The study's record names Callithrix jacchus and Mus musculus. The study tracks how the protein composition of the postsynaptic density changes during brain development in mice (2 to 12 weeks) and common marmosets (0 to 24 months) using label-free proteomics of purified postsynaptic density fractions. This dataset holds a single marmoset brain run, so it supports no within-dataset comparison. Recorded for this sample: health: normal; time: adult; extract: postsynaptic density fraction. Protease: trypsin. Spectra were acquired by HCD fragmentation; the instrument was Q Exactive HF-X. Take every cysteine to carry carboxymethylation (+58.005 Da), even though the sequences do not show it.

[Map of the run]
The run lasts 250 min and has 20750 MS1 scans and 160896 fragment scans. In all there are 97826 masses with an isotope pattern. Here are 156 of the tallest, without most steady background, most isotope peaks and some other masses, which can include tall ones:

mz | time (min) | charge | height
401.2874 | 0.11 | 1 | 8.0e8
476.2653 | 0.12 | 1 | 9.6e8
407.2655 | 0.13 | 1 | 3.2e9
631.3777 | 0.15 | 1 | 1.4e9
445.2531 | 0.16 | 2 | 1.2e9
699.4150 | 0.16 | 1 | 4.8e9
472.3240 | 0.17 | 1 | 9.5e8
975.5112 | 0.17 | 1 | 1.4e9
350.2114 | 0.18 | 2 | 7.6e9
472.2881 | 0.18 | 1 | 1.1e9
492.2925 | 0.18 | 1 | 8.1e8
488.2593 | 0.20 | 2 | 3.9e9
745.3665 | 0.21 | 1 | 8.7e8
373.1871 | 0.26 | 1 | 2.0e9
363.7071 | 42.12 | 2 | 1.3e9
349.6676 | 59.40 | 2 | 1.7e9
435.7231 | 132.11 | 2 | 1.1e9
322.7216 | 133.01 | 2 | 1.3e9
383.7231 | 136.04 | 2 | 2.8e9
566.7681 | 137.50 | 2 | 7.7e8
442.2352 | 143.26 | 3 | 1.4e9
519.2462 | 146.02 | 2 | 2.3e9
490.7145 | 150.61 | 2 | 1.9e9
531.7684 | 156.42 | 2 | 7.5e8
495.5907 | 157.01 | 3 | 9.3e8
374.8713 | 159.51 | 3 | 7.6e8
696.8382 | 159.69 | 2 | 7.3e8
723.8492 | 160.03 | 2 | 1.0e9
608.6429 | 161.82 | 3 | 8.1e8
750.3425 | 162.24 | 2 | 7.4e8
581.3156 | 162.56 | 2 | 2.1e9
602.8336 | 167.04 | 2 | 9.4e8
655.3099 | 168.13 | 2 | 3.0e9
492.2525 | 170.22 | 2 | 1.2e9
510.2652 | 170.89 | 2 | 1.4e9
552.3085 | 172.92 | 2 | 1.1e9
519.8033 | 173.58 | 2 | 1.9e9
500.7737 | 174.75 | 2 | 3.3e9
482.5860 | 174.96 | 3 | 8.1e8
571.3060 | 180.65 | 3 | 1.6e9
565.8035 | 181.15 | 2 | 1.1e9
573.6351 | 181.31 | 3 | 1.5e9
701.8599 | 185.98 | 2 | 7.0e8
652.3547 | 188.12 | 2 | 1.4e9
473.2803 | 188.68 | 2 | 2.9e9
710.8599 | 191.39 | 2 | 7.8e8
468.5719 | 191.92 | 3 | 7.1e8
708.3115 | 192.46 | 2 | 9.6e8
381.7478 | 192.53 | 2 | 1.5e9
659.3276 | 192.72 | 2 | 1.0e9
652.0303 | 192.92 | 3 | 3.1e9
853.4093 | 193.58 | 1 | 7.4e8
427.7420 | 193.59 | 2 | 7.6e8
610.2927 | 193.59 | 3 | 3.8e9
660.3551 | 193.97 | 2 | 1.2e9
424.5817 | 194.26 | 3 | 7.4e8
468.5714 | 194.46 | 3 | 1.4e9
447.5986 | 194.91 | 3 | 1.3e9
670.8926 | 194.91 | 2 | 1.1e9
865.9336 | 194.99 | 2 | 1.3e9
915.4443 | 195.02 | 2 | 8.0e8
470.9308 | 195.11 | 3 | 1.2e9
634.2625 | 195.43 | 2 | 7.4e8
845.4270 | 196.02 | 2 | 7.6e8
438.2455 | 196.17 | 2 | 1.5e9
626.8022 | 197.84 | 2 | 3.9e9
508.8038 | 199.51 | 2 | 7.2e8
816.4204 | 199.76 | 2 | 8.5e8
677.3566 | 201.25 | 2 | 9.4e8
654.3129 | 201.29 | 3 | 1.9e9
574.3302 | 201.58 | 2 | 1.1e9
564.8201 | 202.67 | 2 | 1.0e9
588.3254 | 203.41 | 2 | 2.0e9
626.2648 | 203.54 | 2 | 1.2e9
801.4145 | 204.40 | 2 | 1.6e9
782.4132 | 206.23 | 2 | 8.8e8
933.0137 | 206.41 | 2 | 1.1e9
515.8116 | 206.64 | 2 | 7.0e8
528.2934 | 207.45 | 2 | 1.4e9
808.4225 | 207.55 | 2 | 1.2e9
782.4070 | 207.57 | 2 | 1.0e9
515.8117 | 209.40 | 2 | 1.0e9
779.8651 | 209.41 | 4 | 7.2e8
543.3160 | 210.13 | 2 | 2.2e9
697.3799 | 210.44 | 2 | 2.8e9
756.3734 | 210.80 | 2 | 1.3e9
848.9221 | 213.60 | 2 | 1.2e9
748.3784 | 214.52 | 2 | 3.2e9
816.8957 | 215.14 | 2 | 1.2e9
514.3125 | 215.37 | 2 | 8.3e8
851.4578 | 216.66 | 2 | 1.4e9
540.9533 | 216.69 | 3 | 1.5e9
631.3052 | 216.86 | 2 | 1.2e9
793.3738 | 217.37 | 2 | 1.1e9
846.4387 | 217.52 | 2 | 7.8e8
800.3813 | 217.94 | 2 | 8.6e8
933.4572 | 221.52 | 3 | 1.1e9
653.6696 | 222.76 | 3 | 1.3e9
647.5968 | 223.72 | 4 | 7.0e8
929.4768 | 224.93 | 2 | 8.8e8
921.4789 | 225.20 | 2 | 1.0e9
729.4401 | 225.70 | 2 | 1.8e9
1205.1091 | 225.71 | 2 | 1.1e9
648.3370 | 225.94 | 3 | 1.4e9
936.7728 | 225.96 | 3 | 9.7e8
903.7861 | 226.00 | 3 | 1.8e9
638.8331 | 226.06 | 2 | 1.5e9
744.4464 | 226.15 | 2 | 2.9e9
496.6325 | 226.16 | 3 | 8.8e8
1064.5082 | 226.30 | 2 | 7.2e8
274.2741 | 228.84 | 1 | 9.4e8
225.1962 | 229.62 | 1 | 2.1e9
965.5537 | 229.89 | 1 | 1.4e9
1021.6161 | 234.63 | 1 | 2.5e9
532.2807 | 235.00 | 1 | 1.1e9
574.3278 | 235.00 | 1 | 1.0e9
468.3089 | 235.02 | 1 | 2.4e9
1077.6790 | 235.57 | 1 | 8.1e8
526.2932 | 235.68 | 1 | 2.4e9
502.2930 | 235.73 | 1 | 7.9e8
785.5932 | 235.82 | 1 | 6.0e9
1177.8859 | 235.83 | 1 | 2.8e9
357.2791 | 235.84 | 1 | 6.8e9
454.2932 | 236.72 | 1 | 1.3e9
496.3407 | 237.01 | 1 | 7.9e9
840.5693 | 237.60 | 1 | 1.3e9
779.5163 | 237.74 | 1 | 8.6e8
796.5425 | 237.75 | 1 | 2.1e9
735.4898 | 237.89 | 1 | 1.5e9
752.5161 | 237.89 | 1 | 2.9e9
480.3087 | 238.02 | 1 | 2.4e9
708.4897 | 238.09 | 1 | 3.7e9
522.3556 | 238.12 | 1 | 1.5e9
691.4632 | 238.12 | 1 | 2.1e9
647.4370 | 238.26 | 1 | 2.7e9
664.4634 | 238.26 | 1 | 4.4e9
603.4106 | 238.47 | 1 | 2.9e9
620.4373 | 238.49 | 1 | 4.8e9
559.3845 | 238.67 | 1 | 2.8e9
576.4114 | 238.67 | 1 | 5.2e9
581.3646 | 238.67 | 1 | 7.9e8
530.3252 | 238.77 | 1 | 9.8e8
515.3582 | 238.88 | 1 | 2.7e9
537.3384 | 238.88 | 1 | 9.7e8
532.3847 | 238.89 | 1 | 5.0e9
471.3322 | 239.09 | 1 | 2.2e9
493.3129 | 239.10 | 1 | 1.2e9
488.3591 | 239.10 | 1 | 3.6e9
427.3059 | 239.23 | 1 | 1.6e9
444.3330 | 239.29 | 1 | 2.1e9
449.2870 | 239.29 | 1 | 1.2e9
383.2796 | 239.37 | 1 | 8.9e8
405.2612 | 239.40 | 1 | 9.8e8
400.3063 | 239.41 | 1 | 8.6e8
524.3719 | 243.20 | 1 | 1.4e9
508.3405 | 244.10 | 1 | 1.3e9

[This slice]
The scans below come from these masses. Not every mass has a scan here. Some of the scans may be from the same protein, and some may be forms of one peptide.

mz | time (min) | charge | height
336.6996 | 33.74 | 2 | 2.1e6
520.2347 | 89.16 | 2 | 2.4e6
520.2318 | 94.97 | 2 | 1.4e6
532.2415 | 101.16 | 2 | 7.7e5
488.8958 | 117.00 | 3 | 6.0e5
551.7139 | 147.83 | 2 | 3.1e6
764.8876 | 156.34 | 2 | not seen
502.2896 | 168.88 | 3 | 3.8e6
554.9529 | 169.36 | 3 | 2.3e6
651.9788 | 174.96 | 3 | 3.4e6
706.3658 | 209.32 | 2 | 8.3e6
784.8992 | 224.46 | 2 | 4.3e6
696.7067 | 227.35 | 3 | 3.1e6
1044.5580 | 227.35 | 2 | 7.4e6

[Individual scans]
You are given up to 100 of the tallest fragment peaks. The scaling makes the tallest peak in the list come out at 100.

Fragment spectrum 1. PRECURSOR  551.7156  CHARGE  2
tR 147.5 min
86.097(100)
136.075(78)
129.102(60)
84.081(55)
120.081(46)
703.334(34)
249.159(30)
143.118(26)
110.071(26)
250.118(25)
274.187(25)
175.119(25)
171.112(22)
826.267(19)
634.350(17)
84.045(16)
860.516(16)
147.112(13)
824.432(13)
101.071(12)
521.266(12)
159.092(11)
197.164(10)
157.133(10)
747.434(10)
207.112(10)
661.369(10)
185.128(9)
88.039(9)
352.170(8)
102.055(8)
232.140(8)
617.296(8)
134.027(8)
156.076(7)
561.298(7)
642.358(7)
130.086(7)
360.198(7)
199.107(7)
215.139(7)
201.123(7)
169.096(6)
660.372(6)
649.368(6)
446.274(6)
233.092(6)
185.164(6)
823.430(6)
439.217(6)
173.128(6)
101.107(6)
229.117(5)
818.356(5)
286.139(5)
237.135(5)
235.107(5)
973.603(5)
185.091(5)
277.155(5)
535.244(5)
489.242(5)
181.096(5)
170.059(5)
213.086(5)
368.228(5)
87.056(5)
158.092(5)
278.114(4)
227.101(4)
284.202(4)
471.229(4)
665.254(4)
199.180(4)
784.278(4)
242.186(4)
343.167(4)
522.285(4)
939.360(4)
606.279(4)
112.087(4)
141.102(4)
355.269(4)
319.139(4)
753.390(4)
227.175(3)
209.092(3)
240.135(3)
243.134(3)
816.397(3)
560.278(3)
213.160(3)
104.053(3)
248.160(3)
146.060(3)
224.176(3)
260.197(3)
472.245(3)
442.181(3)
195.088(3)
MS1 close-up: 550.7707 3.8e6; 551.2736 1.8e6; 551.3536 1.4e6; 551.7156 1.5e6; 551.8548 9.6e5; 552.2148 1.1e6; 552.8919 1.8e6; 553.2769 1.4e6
Peak assignments: immonium L/I = 86.097, immonium D = 88.039, immonium R-17 = 112.087, immonium Y = 136.075, y1-17 = 158.092, y1 = 175.119, a2 = 249.159, y2 = 274.187, b2 = 277.155, y5 = 665.254, y6 = 826.267, y7 = 939.360
Likeliest peptide: YLCCDDVR
Confidence: 0.98

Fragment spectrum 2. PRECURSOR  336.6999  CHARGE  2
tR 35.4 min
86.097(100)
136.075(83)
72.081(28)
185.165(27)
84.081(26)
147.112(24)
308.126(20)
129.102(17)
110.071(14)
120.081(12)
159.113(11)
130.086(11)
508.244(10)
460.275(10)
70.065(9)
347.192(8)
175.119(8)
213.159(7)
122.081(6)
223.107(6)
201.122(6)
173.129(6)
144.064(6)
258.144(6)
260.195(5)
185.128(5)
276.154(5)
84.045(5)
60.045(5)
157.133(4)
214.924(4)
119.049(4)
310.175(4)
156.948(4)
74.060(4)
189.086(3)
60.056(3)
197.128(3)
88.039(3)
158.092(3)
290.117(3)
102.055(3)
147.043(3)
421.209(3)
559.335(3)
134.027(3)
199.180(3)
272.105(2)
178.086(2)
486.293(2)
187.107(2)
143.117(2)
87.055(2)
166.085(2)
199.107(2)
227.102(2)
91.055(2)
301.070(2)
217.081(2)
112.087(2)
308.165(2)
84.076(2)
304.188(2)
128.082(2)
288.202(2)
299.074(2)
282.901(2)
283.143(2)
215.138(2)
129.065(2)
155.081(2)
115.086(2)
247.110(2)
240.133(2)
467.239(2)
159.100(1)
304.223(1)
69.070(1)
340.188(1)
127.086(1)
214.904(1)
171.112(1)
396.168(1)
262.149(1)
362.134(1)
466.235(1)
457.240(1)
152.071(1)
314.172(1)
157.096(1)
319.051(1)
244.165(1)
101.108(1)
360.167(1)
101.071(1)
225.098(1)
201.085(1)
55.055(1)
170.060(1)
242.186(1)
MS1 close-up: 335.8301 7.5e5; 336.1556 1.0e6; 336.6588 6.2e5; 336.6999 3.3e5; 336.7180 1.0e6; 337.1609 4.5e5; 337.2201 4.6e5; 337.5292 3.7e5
Peak assignments: nothing assigned
Likeliest peptide: no reliable match

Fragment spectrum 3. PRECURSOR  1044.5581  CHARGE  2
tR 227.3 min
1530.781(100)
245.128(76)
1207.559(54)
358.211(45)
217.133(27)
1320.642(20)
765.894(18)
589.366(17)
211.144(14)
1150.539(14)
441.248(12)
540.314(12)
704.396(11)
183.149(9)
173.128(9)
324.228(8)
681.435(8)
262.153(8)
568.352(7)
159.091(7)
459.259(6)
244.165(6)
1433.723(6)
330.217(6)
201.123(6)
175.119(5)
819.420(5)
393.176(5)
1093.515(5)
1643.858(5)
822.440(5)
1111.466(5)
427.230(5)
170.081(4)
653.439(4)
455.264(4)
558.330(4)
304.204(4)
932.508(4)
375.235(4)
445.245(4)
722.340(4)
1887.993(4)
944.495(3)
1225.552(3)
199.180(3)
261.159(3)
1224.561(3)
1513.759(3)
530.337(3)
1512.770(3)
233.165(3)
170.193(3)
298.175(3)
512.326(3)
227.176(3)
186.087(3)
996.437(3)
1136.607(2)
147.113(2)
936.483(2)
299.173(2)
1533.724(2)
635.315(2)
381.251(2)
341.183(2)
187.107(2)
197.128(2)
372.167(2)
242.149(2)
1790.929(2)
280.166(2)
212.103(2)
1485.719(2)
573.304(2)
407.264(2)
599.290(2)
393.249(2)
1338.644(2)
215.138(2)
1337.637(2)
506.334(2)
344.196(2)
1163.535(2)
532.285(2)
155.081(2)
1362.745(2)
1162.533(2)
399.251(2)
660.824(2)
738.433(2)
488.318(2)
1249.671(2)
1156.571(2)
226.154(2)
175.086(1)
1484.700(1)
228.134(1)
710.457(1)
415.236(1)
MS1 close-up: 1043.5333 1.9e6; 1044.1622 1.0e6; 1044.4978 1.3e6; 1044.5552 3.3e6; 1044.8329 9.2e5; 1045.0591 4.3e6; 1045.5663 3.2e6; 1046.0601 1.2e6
Peak assignments: a2 = 173.128, y1 = 175.119, internal-LP-28 = 183.149, internal-VP = 197.128, internal-LL-28 = 199.180, b2 = 201.123, internal-LP = 211.144, internal-TI = 215.138, internal-PF-28 = 217.133, internal-LL = 227.176, internal-LGG = 228.134, internal-FL-28 = 233.165, internal-PF = 245.128, internal-FL = 261.159, y2 = 262.153, b3-18 = 280.166, b3 = 298.175, internal-LPL = 324.228, internal-VPF = 344.196, y3-17 = 358.211, y3 = 375.235, internal-PLLG = 381.251, b4-18 = 427.230, b4 = 445.245, internal-PFLP = 455.264, y4 = 488.318, b5-18 = 540.314, b5 = 558.330, internal-PFLPL = 568.352, y5 = 589.366, y12^2 = 660.824, internal-PFLPLL = 681.435, y6 = 704.396, y14^2 = 765.894, y7 = 819.420, y15^2 = 822.440, y8 = 932.508, y17^2 = 944.495, y9 = 1093.515, y10 = 1150.539, y11 = 1207.559, y12 = 1320.642, y13 = 1433.723, y14-18 = 1512.770, y14-17 = 1513.759, y14 = 1530.781, y15 = 1643.858, y16 = 1790.929, y17 = 1887.993
Likeliest peptide: TVPFLPLLGGCIDDTILSR
Confidence: 0.99

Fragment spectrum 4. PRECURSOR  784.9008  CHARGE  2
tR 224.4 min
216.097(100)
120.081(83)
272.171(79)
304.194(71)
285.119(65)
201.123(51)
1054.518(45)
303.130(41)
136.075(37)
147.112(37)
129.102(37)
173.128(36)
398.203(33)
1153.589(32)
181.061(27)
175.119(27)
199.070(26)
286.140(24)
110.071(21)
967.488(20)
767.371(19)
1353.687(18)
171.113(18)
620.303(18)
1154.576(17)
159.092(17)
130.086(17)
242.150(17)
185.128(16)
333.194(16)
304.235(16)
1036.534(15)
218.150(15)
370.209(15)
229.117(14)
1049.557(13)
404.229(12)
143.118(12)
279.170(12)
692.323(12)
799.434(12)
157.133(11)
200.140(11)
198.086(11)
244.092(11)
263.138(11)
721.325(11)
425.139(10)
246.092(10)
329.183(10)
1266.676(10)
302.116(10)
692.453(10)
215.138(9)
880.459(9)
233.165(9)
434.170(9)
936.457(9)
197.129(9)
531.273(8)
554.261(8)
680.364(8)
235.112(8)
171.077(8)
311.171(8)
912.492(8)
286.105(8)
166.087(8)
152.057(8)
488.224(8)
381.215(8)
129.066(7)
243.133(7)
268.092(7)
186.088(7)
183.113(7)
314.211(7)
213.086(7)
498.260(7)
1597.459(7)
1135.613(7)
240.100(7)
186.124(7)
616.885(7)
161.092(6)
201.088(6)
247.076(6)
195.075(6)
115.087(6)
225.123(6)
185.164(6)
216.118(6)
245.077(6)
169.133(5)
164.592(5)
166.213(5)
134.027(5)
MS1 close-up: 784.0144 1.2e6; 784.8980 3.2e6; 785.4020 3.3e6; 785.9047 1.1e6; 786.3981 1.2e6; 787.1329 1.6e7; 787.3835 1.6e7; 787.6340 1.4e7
Peak assignments: immonium F = 120.081, y1-18 = 129.102, y1-17 = 130.086, y1 = 147.112, immonium W = 159.092, b2-18 = 198.086, b2-17 = 199.070, b2 = 216.097, b3-18 = 285.119, b3-17 = 286.105, b3 = 303.130, internal-QSI-18 = 311.171, internal-QSI = 329.183, y2 = 333.194, b4-18 = 398.203, y3 = 404.229, b5-17 = 498.260, y5 = 620.303, y6 = 767.371, y7 = 880.459, y8 = 967.488, b10 = 1036.534, y9 = 1054.518, y10 = 1153.589, y11 = 1266.676, y12 = 1353.687
Likeliest peptide: SQSIVSSIFSEAWK
Confidence: 0.99

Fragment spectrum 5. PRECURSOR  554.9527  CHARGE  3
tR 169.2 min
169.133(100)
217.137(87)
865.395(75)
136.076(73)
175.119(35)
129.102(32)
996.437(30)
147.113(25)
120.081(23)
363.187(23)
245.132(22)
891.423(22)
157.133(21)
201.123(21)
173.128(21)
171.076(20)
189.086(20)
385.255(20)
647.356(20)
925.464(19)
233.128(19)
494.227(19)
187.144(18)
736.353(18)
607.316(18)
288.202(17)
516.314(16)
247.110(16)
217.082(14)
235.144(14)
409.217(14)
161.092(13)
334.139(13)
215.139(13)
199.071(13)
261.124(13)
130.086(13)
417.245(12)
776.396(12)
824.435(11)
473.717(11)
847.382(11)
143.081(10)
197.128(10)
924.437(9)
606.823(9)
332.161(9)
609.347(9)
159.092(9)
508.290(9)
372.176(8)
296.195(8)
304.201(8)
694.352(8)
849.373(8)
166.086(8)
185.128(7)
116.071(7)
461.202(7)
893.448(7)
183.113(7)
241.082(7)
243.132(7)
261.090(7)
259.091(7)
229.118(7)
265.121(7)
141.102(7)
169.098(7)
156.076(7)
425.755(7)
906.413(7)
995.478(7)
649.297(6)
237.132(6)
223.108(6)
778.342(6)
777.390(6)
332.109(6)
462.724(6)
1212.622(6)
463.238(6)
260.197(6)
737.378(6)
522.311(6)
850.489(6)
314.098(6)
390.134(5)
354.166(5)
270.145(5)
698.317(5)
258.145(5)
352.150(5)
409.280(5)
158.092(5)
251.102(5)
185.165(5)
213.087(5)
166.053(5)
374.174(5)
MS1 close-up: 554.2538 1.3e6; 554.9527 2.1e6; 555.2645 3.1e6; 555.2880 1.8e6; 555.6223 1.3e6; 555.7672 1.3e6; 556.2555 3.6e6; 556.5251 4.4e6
Peak assignments: immonium Y = 136.076, y1-17 = 158.092, a2 = 161.092, b2-18 = 171.076, y1 = 175.119, b2 = 189.086, y2 = 288.202, b3-18 = 334.139, b3 = 352.150, y3 = 385.255, y4 = 522.311, y11^2 = 606.823, y5 = 609.347, y12-18^2 = 647.356, b14-17^2 = 736.353, y7 = 824.435, y11 = 1212.622
Likeliest peptide: TSYVSSLTSQSHPLR
Confidence: 0.99
Probably co-isolated: LMEEIMSEK (2+), giving y1 = 147.113, b2 = 245.132, y3 = 363.187, b3 = 374.174, y4 = 494.227, y7 = 865.395, y8 = 996.437

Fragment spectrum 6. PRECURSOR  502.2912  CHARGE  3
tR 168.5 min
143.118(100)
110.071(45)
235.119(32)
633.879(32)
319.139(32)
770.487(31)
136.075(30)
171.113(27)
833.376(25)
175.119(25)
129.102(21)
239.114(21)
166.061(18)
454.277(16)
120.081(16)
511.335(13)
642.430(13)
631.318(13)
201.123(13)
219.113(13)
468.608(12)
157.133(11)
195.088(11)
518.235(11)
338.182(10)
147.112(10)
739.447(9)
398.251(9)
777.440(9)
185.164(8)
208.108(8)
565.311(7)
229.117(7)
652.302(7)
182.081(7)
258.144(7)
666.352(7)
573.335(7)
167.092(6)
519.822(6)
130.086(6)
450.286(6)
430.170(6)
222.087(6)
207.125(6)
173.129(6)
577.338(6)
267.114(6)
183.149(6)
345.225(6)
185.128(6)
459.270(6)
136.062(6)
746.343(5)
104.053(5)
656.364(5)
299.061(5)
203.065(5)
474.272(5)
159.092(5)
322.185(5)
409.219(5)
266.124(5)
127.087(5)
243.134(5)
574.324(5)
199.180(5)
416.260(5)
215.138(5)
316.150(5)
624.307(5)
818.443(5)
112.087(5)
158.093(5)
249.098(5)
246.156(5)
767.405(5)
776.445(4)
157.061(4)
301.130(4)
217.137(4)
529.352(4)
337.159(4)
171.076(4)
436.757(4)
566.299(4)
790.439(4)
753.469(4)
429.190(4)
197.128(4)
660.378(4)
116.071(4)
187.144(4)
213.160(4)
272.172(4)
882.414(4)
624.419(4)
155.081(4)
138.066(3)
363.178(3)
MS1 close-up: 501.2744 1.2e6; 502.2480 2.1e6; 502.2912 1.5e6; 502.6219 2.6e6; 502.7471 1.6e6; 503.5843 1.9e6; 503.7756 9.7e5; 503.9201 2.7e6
Peak assignments: immonium H = 110.071, immonium R-17 = 112.087, y1-17 = 158.093, y1 = 175.119, b2 = 239.114, y3 = 345.225, y12^3 = 468.608, y4 = 474.272, y9^2 = 519.822, y5 = 573.335, y10^2 = 577.338, y11^2 = 633.879
Likeliest peptide: THLDRPLVVELGR
Confidence: 0.90
Probably co-isolated: RQLLLDTTDKFR (3+), giving y2 = 322.185, b3 = 398.251, b4 = 511.335, y4 = 565.311, b5 = 624.419, y5 = 666.352, b6 = 739.447, y6 = 767.405

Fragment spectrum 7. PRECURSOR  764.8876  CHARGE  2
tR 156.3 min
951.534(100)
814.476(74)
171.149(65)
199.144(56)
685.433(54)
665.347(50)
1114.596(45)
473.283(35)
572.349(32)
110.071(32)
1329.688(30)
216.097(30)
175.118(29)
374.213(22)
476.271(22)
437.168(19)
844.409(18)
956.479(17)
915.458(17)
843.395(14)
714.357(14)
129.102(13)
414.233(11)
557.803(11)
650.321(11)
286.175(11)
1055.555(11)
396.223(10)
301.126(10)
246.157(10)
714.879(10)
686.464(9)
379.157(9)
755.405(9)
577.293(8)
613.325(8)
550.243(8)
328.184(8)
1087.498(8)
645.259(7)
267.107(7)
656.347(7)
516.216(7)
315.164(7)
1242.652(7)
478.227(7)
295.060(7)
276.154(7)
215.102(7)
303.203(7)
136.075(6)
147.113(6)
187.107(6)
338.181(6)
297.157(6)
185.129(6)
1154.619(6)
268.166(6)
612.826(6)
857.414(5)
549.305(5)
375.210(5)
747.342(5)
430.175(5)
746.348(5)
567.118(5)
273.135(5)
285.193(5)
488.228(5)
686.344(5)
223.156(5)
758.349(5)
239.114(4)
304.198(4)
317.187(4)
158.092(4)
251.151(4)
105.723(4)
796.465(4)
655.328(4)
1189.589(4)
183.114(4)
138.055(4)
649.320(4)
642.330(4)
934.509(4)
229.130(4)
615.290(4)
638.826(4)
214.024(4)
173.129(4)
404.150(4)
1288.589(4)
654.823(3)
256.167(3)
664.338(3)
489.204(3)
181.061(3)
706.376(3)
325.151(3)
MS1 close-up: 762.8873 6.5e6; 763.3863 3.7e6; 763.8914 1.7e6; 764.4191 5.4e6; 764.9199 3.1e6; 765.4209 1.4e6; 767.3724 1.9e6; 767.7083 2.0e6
Peak assignments: nothing assigned
Likeliest peptide: unidentified

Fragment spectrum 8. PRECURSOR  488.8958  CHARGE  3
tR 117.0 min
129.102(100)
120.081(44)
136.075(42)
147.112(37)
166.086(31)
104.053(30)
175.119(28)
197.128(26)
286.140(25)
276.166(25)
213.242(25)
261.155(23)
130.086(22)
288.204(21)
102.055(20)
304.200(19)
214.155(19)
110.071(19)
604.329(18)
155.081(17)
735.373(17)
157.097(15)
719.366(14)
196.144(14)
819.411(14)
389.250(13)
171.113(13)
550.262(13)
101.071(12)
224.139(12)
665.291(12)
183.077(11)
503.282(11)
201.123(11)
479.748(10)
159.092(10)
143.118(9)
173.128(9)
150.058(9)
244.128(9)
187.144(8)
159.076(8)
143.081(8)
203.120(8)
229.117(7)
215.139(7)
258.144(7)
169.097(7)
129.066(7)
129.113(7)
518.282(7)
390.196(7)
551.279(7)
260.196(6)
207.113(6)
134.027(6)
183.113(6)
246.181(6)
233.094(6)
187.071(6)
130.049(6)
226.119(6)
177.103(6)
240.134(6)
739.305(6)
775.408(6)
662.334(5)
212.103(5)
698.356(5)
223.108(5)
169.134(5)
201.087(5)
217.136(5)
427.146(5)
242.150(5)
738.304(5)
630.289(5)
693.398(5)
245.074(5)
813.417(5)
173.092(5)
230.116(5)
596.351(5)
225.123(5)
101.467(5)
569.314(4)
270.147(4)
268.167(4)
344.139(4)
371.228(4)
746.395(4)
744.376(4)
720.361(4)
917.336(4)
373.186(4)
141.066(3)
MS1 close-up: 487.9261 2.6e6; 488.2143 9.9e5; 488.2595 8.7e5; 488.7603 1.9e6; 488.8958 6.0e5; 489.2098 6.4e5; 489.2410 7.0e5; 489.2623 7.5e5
Peak assignments: nothing assigned
Likeliest peptide: unknown

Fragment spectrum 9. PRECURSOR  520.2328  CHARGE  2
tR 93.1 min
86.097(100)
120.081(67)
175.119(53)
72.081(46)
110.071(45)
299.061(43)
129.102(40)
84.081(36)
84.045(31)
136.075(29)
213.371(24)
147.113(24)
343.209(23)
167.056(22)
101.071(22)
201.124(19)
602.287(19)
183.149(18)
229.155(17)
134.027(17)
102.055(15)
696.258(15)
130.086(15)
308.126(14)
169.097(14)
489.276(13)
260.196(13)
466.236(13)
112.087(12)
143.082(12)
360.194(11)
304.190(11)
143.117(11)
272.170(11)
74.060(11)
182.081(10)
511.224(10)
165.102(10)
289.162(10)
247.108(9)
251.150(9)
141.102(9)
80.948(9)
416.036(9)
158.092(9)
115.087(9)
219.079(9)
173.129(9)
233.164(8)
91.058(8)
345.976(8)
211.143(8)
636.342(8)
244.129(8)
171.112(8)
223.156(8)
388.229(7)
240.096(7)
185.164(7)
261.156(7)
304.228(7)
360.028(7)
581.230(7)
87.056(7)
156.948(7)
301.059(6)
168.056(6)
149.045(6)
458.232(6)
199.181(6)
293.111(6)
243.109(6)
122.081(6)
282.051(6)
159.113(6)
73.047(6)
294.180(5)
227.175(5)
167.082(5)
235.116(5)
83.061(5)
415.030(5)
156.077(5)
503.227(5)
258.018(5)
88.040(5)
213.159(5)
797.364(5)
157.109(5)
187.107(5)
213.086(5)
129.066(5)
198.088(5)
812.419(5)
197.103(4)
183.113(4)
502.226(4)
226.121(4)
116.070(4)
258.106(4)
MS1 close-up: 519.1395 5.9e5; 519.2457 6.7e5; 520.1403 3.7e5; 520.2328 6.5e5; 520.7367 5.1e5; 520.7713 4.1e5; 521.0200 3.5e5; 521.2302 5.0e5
Peak assignments: immonium V = 72.081, immonium T = 74.060, immonium Q-17 = 84.045, immonium N = 87.056, a1 = 101.071, immonium R-17 = 112.087, immonium F = 120.081, y1-18 = 157.109, y1-17 = 158.092, y1 = 175.119, b2 = 243.109, y2 = 289.162, y3 = 388.229, y4 = 489.276, p-18^2 = 511.224, y5 = 636.342, y6 = 797.364
Likeliest peptide: QNCFTVNR
Confidence: 0.99

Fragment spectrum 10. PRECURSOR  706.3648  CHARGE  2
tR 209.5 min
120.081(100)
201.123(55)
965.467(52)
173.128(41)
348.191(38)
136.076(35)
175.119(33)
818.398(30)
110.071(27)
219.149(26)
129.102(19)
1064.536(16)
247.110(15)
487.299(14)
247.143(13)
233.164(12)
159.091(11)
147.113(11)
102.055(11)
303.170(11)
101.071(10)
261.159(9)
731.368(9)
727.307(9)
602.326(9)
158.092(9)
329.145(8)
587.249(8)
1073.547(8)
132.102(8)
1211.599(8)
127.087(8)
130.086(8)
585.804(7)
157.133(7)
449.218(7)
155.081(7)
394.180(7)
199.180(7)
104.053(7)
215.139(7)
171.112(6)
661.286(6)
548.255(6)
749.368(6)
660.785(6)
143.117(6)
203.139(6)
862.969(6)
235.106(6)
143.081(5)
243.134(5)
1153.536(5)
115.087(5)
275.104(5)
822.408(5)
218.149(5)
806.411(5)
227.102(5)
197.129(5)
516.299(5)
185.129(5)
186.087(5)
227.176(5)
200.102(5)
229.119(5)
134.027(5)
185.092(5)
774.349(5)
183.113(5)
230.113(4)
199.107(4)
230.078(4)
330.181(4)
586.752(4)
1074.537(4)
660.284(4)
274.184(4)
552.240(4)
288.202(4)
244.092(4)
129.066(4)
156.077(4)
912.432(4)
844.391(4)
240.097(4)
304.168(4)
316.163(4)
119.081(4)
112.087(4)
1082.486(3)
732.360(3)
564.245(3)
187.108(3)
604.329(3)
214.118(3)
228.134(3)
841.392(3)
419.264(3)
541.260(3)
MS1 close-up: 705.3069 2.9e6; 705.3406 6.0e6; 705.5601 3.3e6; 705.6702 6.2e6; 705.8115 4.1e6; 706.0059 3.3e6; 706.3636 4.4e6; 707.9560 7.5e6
Peak assignments: immonium E = 102.055, immonium R-17 = 112.087, immonium F = 120.081, y1-17 = 158.092, a2 = 173.128, y1 = 175.119, b2-18 = 183.113, b2 = 201.123, internal-NV = 214.118, internal-FV-28 = 219.149, internal-DN = 230.078, internal-LF-28 = 233.164, internal-FS = 235.106, internal-FV = 247.143, internal-LF = 261.159, y2 = 274.184, internal-DNV = 329.145, b3-18 = 330.181, b3 = 348.191, y4 = 487.299, y5 = 602.326, y6 = 731.368, y7 = 818.398, y8 = 965.467, y9 = 1064.536, y10 = 1211.599
Likeliest peptide: SLFVFSEDNVVR
Confidence: 0.99

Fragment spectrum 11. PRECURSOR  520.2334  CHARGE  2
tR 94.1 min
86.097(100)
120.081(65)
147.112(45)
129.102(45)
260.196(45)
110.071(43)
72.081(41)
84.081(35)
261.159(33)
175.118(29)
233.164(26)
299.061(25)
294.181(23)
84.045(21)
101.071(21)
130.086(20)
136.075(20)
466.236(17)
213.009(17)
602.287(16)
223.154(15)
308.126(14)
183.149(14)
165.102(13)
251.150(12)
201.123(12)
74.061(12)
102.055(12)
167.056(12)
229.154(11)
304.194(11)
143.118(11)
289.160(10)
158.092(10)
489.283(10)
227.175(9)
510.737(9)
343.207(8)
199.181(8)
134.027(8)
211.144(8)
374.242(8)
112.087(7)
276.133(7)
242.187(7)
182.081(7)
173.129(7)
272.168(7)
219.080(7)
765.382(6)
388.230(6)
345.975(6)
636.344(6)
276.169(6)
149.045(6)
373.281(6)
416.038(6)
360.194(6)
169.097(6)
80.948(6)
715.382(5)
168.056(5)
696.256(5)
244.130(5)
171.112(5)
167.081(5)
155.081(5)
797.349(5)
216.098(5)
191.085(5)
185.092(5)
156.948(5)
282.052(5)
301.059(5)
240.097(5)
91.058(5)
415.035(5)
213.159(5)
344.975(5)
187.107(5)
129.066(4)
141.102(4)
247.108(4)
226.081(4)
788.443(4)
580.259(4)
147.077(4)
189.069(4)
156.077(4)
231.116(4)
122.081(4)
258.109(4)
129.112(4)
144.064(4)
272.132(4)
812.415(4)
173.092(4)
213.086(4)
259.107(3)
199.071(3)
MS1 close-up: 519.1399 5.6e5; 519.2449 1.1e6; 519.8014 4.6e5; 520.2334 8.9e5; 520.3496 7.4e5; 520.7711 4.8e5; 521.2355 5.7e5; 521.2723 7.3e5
The same precursor as scan 9. Shared peaks include that scan's y1, y2, y3, y4, y5 and y6.
Peak assignments: immonium V = 72.081, immonium T = 74.061, immonium Q-17 = 84.045, a1 = 101.071, immonium R-17 = 112.087, immonium F = 120.081, immonium R = 129.112, y1-17 = 158.092, y1 = 175.118, b2-17 = 226.081, y2-17 = 272.132, y2 = 289.160, y3 = 388.230, y4 = 489.283, y5 = 636.344, y6 = 797.349
Likeliest peptide: QNCFTVNR
Confidence: 0.99

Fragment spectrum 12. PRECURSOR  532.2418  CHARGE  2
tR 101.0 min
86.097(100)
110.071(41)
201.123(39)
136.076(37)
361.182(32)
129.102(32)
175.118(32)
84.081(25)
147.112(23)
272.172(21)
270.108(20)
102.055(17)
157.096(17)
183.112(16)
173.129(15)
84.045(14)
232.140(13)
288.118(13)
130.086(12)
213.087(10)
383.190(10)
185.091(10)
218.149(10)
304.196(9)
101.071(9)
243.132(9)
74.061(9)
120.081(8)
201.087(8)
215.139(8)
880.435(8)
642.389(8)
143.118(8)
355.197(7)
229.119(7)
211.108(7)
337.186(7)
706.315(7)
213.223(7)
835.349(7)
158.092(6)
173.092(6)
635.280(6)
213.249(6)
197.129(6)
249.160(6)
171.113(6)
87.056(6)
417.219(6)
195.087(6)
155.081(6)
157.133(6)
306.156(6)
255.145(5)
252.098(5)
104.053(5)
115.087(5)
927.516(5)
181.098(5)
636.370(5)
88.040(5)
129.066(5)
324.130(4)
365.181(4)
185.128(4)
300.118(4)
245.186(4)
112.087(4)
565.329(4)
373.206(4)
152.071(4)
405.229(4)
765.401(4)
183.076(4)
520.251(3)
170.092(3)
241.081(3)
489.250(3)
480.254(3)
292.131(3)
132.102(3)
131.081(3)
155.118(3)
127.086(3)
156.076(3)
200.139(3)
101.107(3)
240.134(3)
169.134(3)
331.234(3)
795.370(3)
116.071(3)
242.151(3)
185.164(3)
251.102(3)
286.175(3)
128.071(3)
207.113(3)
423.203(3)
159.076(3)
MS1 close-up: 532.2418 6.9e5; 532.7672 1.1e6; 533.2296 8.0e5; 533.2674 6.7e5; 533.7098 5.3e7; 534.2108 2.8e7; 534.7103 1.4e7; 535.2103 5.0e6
Peak assignments: immonium E-18 = 84.045, immonium D = 88.040, a1 = 102.055, immonium M = 104.053, immonium R-17 = 112.087, y1-17 = 158.092, y1 = 175.118, a2 = 201.123, b2-18 = 211.108, b2 = 229.119, y2 = 306.156, y3 = 405.229, y4 = 520.251, y5 = 635.280, y6 = 706.315, y7 = 835.349
Likeliest peptide: EVEADDVMR
Confidence: 0.99
Probably co-isolated: SPDEAYAIAK (2+), giving y1 = 147.112, b2 = 185.091, y2 = 218.149, b3 = 300.118, y3 = 331.234, y5 = 565.329, y6 = 636.370, y8 = 880.435

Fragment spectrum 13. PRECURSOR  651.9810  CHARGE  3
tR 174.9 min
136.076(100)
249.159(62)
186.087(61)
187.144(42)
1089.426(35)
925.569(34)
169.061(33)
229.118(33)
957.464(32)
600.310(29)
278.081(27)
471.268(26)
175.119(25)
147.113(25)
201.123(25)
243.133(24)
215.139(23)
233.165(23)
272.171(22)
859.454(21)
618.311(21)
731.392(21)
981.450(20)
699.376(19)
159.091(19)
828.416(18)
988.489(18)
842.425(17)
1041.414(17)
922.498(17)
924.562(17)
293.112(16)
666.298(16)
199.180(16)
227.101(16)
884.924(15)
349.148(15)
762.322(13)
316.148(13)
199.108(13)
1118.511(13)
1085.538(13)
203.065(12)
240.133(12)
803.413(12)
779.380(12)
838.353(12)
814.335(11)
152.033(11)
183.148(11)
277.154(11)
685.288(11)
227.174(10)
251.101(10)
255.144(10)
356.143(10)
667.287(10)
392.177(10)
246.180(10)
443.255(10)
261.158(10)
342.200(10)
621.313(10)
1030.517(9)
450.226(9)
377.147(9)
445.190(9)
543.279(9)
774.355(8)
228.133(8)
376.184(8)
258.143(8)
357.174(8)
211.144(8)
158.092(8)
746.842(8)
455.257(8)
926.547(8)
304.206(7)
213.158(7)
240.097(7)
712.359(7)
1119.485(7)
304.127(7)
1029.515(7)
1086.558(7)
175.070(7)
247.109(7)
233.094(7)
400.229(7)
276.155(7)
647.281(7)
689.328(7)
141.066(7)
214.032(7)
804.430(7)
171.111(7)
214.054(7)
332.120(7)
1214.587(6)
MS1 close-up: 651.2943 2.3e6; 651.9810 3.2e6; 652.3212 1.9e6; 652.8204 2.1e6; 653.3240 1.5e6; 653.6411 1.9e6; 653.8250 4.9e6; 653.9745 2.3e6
Peak assignments: immonium Y = 136.076, a2 = 158.092, b2-17 = 169.061, y1 = 175.119, b2 = 186.087, y2-17 = 255.144, y2 = 272.171, b3-17 = 332.120, b3 = 349.148, internal-YLD = 392.177, y3 = 400.229, y4 = 471.268, y9^2 = 543.279, y5 = 600.310, y11^2 = 689.328, y6 = 699.376, y12^2 = 746.842, y7 = 828.416, y14^2 = 884.924, y8 = 957.464, y9 = 1085.538, y10 = 1214.587
Likeliest peptide: GQYLDYEKEEVEAQPR
Confidence: 0.99

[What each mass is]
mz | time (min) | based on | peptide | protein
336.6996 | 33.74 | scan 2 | unknown | -
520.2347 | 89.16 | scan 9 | QNCFTVNR | CACNA1B (or a close relative)
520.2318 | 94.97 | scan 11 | QNCFTVNR | CACNA1B (or a close relative)
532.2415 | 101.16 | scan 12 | EVEADDVMR | CACNA1B
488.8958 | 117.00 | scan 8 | unknown | -
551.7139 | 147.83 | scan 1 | YLCCDDVR | RAPH1
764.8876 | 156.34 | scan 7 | unknown | -
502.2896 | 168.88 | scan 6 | THLDRPLVVELGR | CACNA1B
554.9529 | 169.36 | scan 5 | TSYVSSLTSQSHPLR | CACNA1B
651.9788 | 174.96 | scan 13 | GQYLDYEKEEVEAQPR | CACNA1B
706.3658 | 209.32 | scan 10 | SLFVFSEDNVVR | CACNA1B
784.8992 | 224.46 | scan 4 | SQSIVSSIFSEAWK | RAPH1
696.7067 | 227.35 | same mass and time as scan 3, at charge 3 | TVPFLPLLGGCIDDTILSR | MRPL10
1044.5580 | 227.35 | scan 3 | TVPFLPLLGGCIDDTILSR | MRPL10

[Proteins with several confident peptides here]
- Scans 1 and 4: 2 peptides of Ras association (RalGDS/AF-6) and pleckstrin homology domains 1 (RAPH1, A0A2R8MGF7). These scans cover residues 542-549 and 627-640 of its 1310 residues.
- Scans 5, 6, 9, 10, 11, 12 and 13: 6 peptides of Voltage-dependent N-type calcium channel subunit alpha (CACNA1B, F6RPU4). These scans cover residues 66-85, 812-824, 1111-1119, 1325-1340 and 2292-2306 of its 2337 residues. 1 of the peptides could also come from a close relative.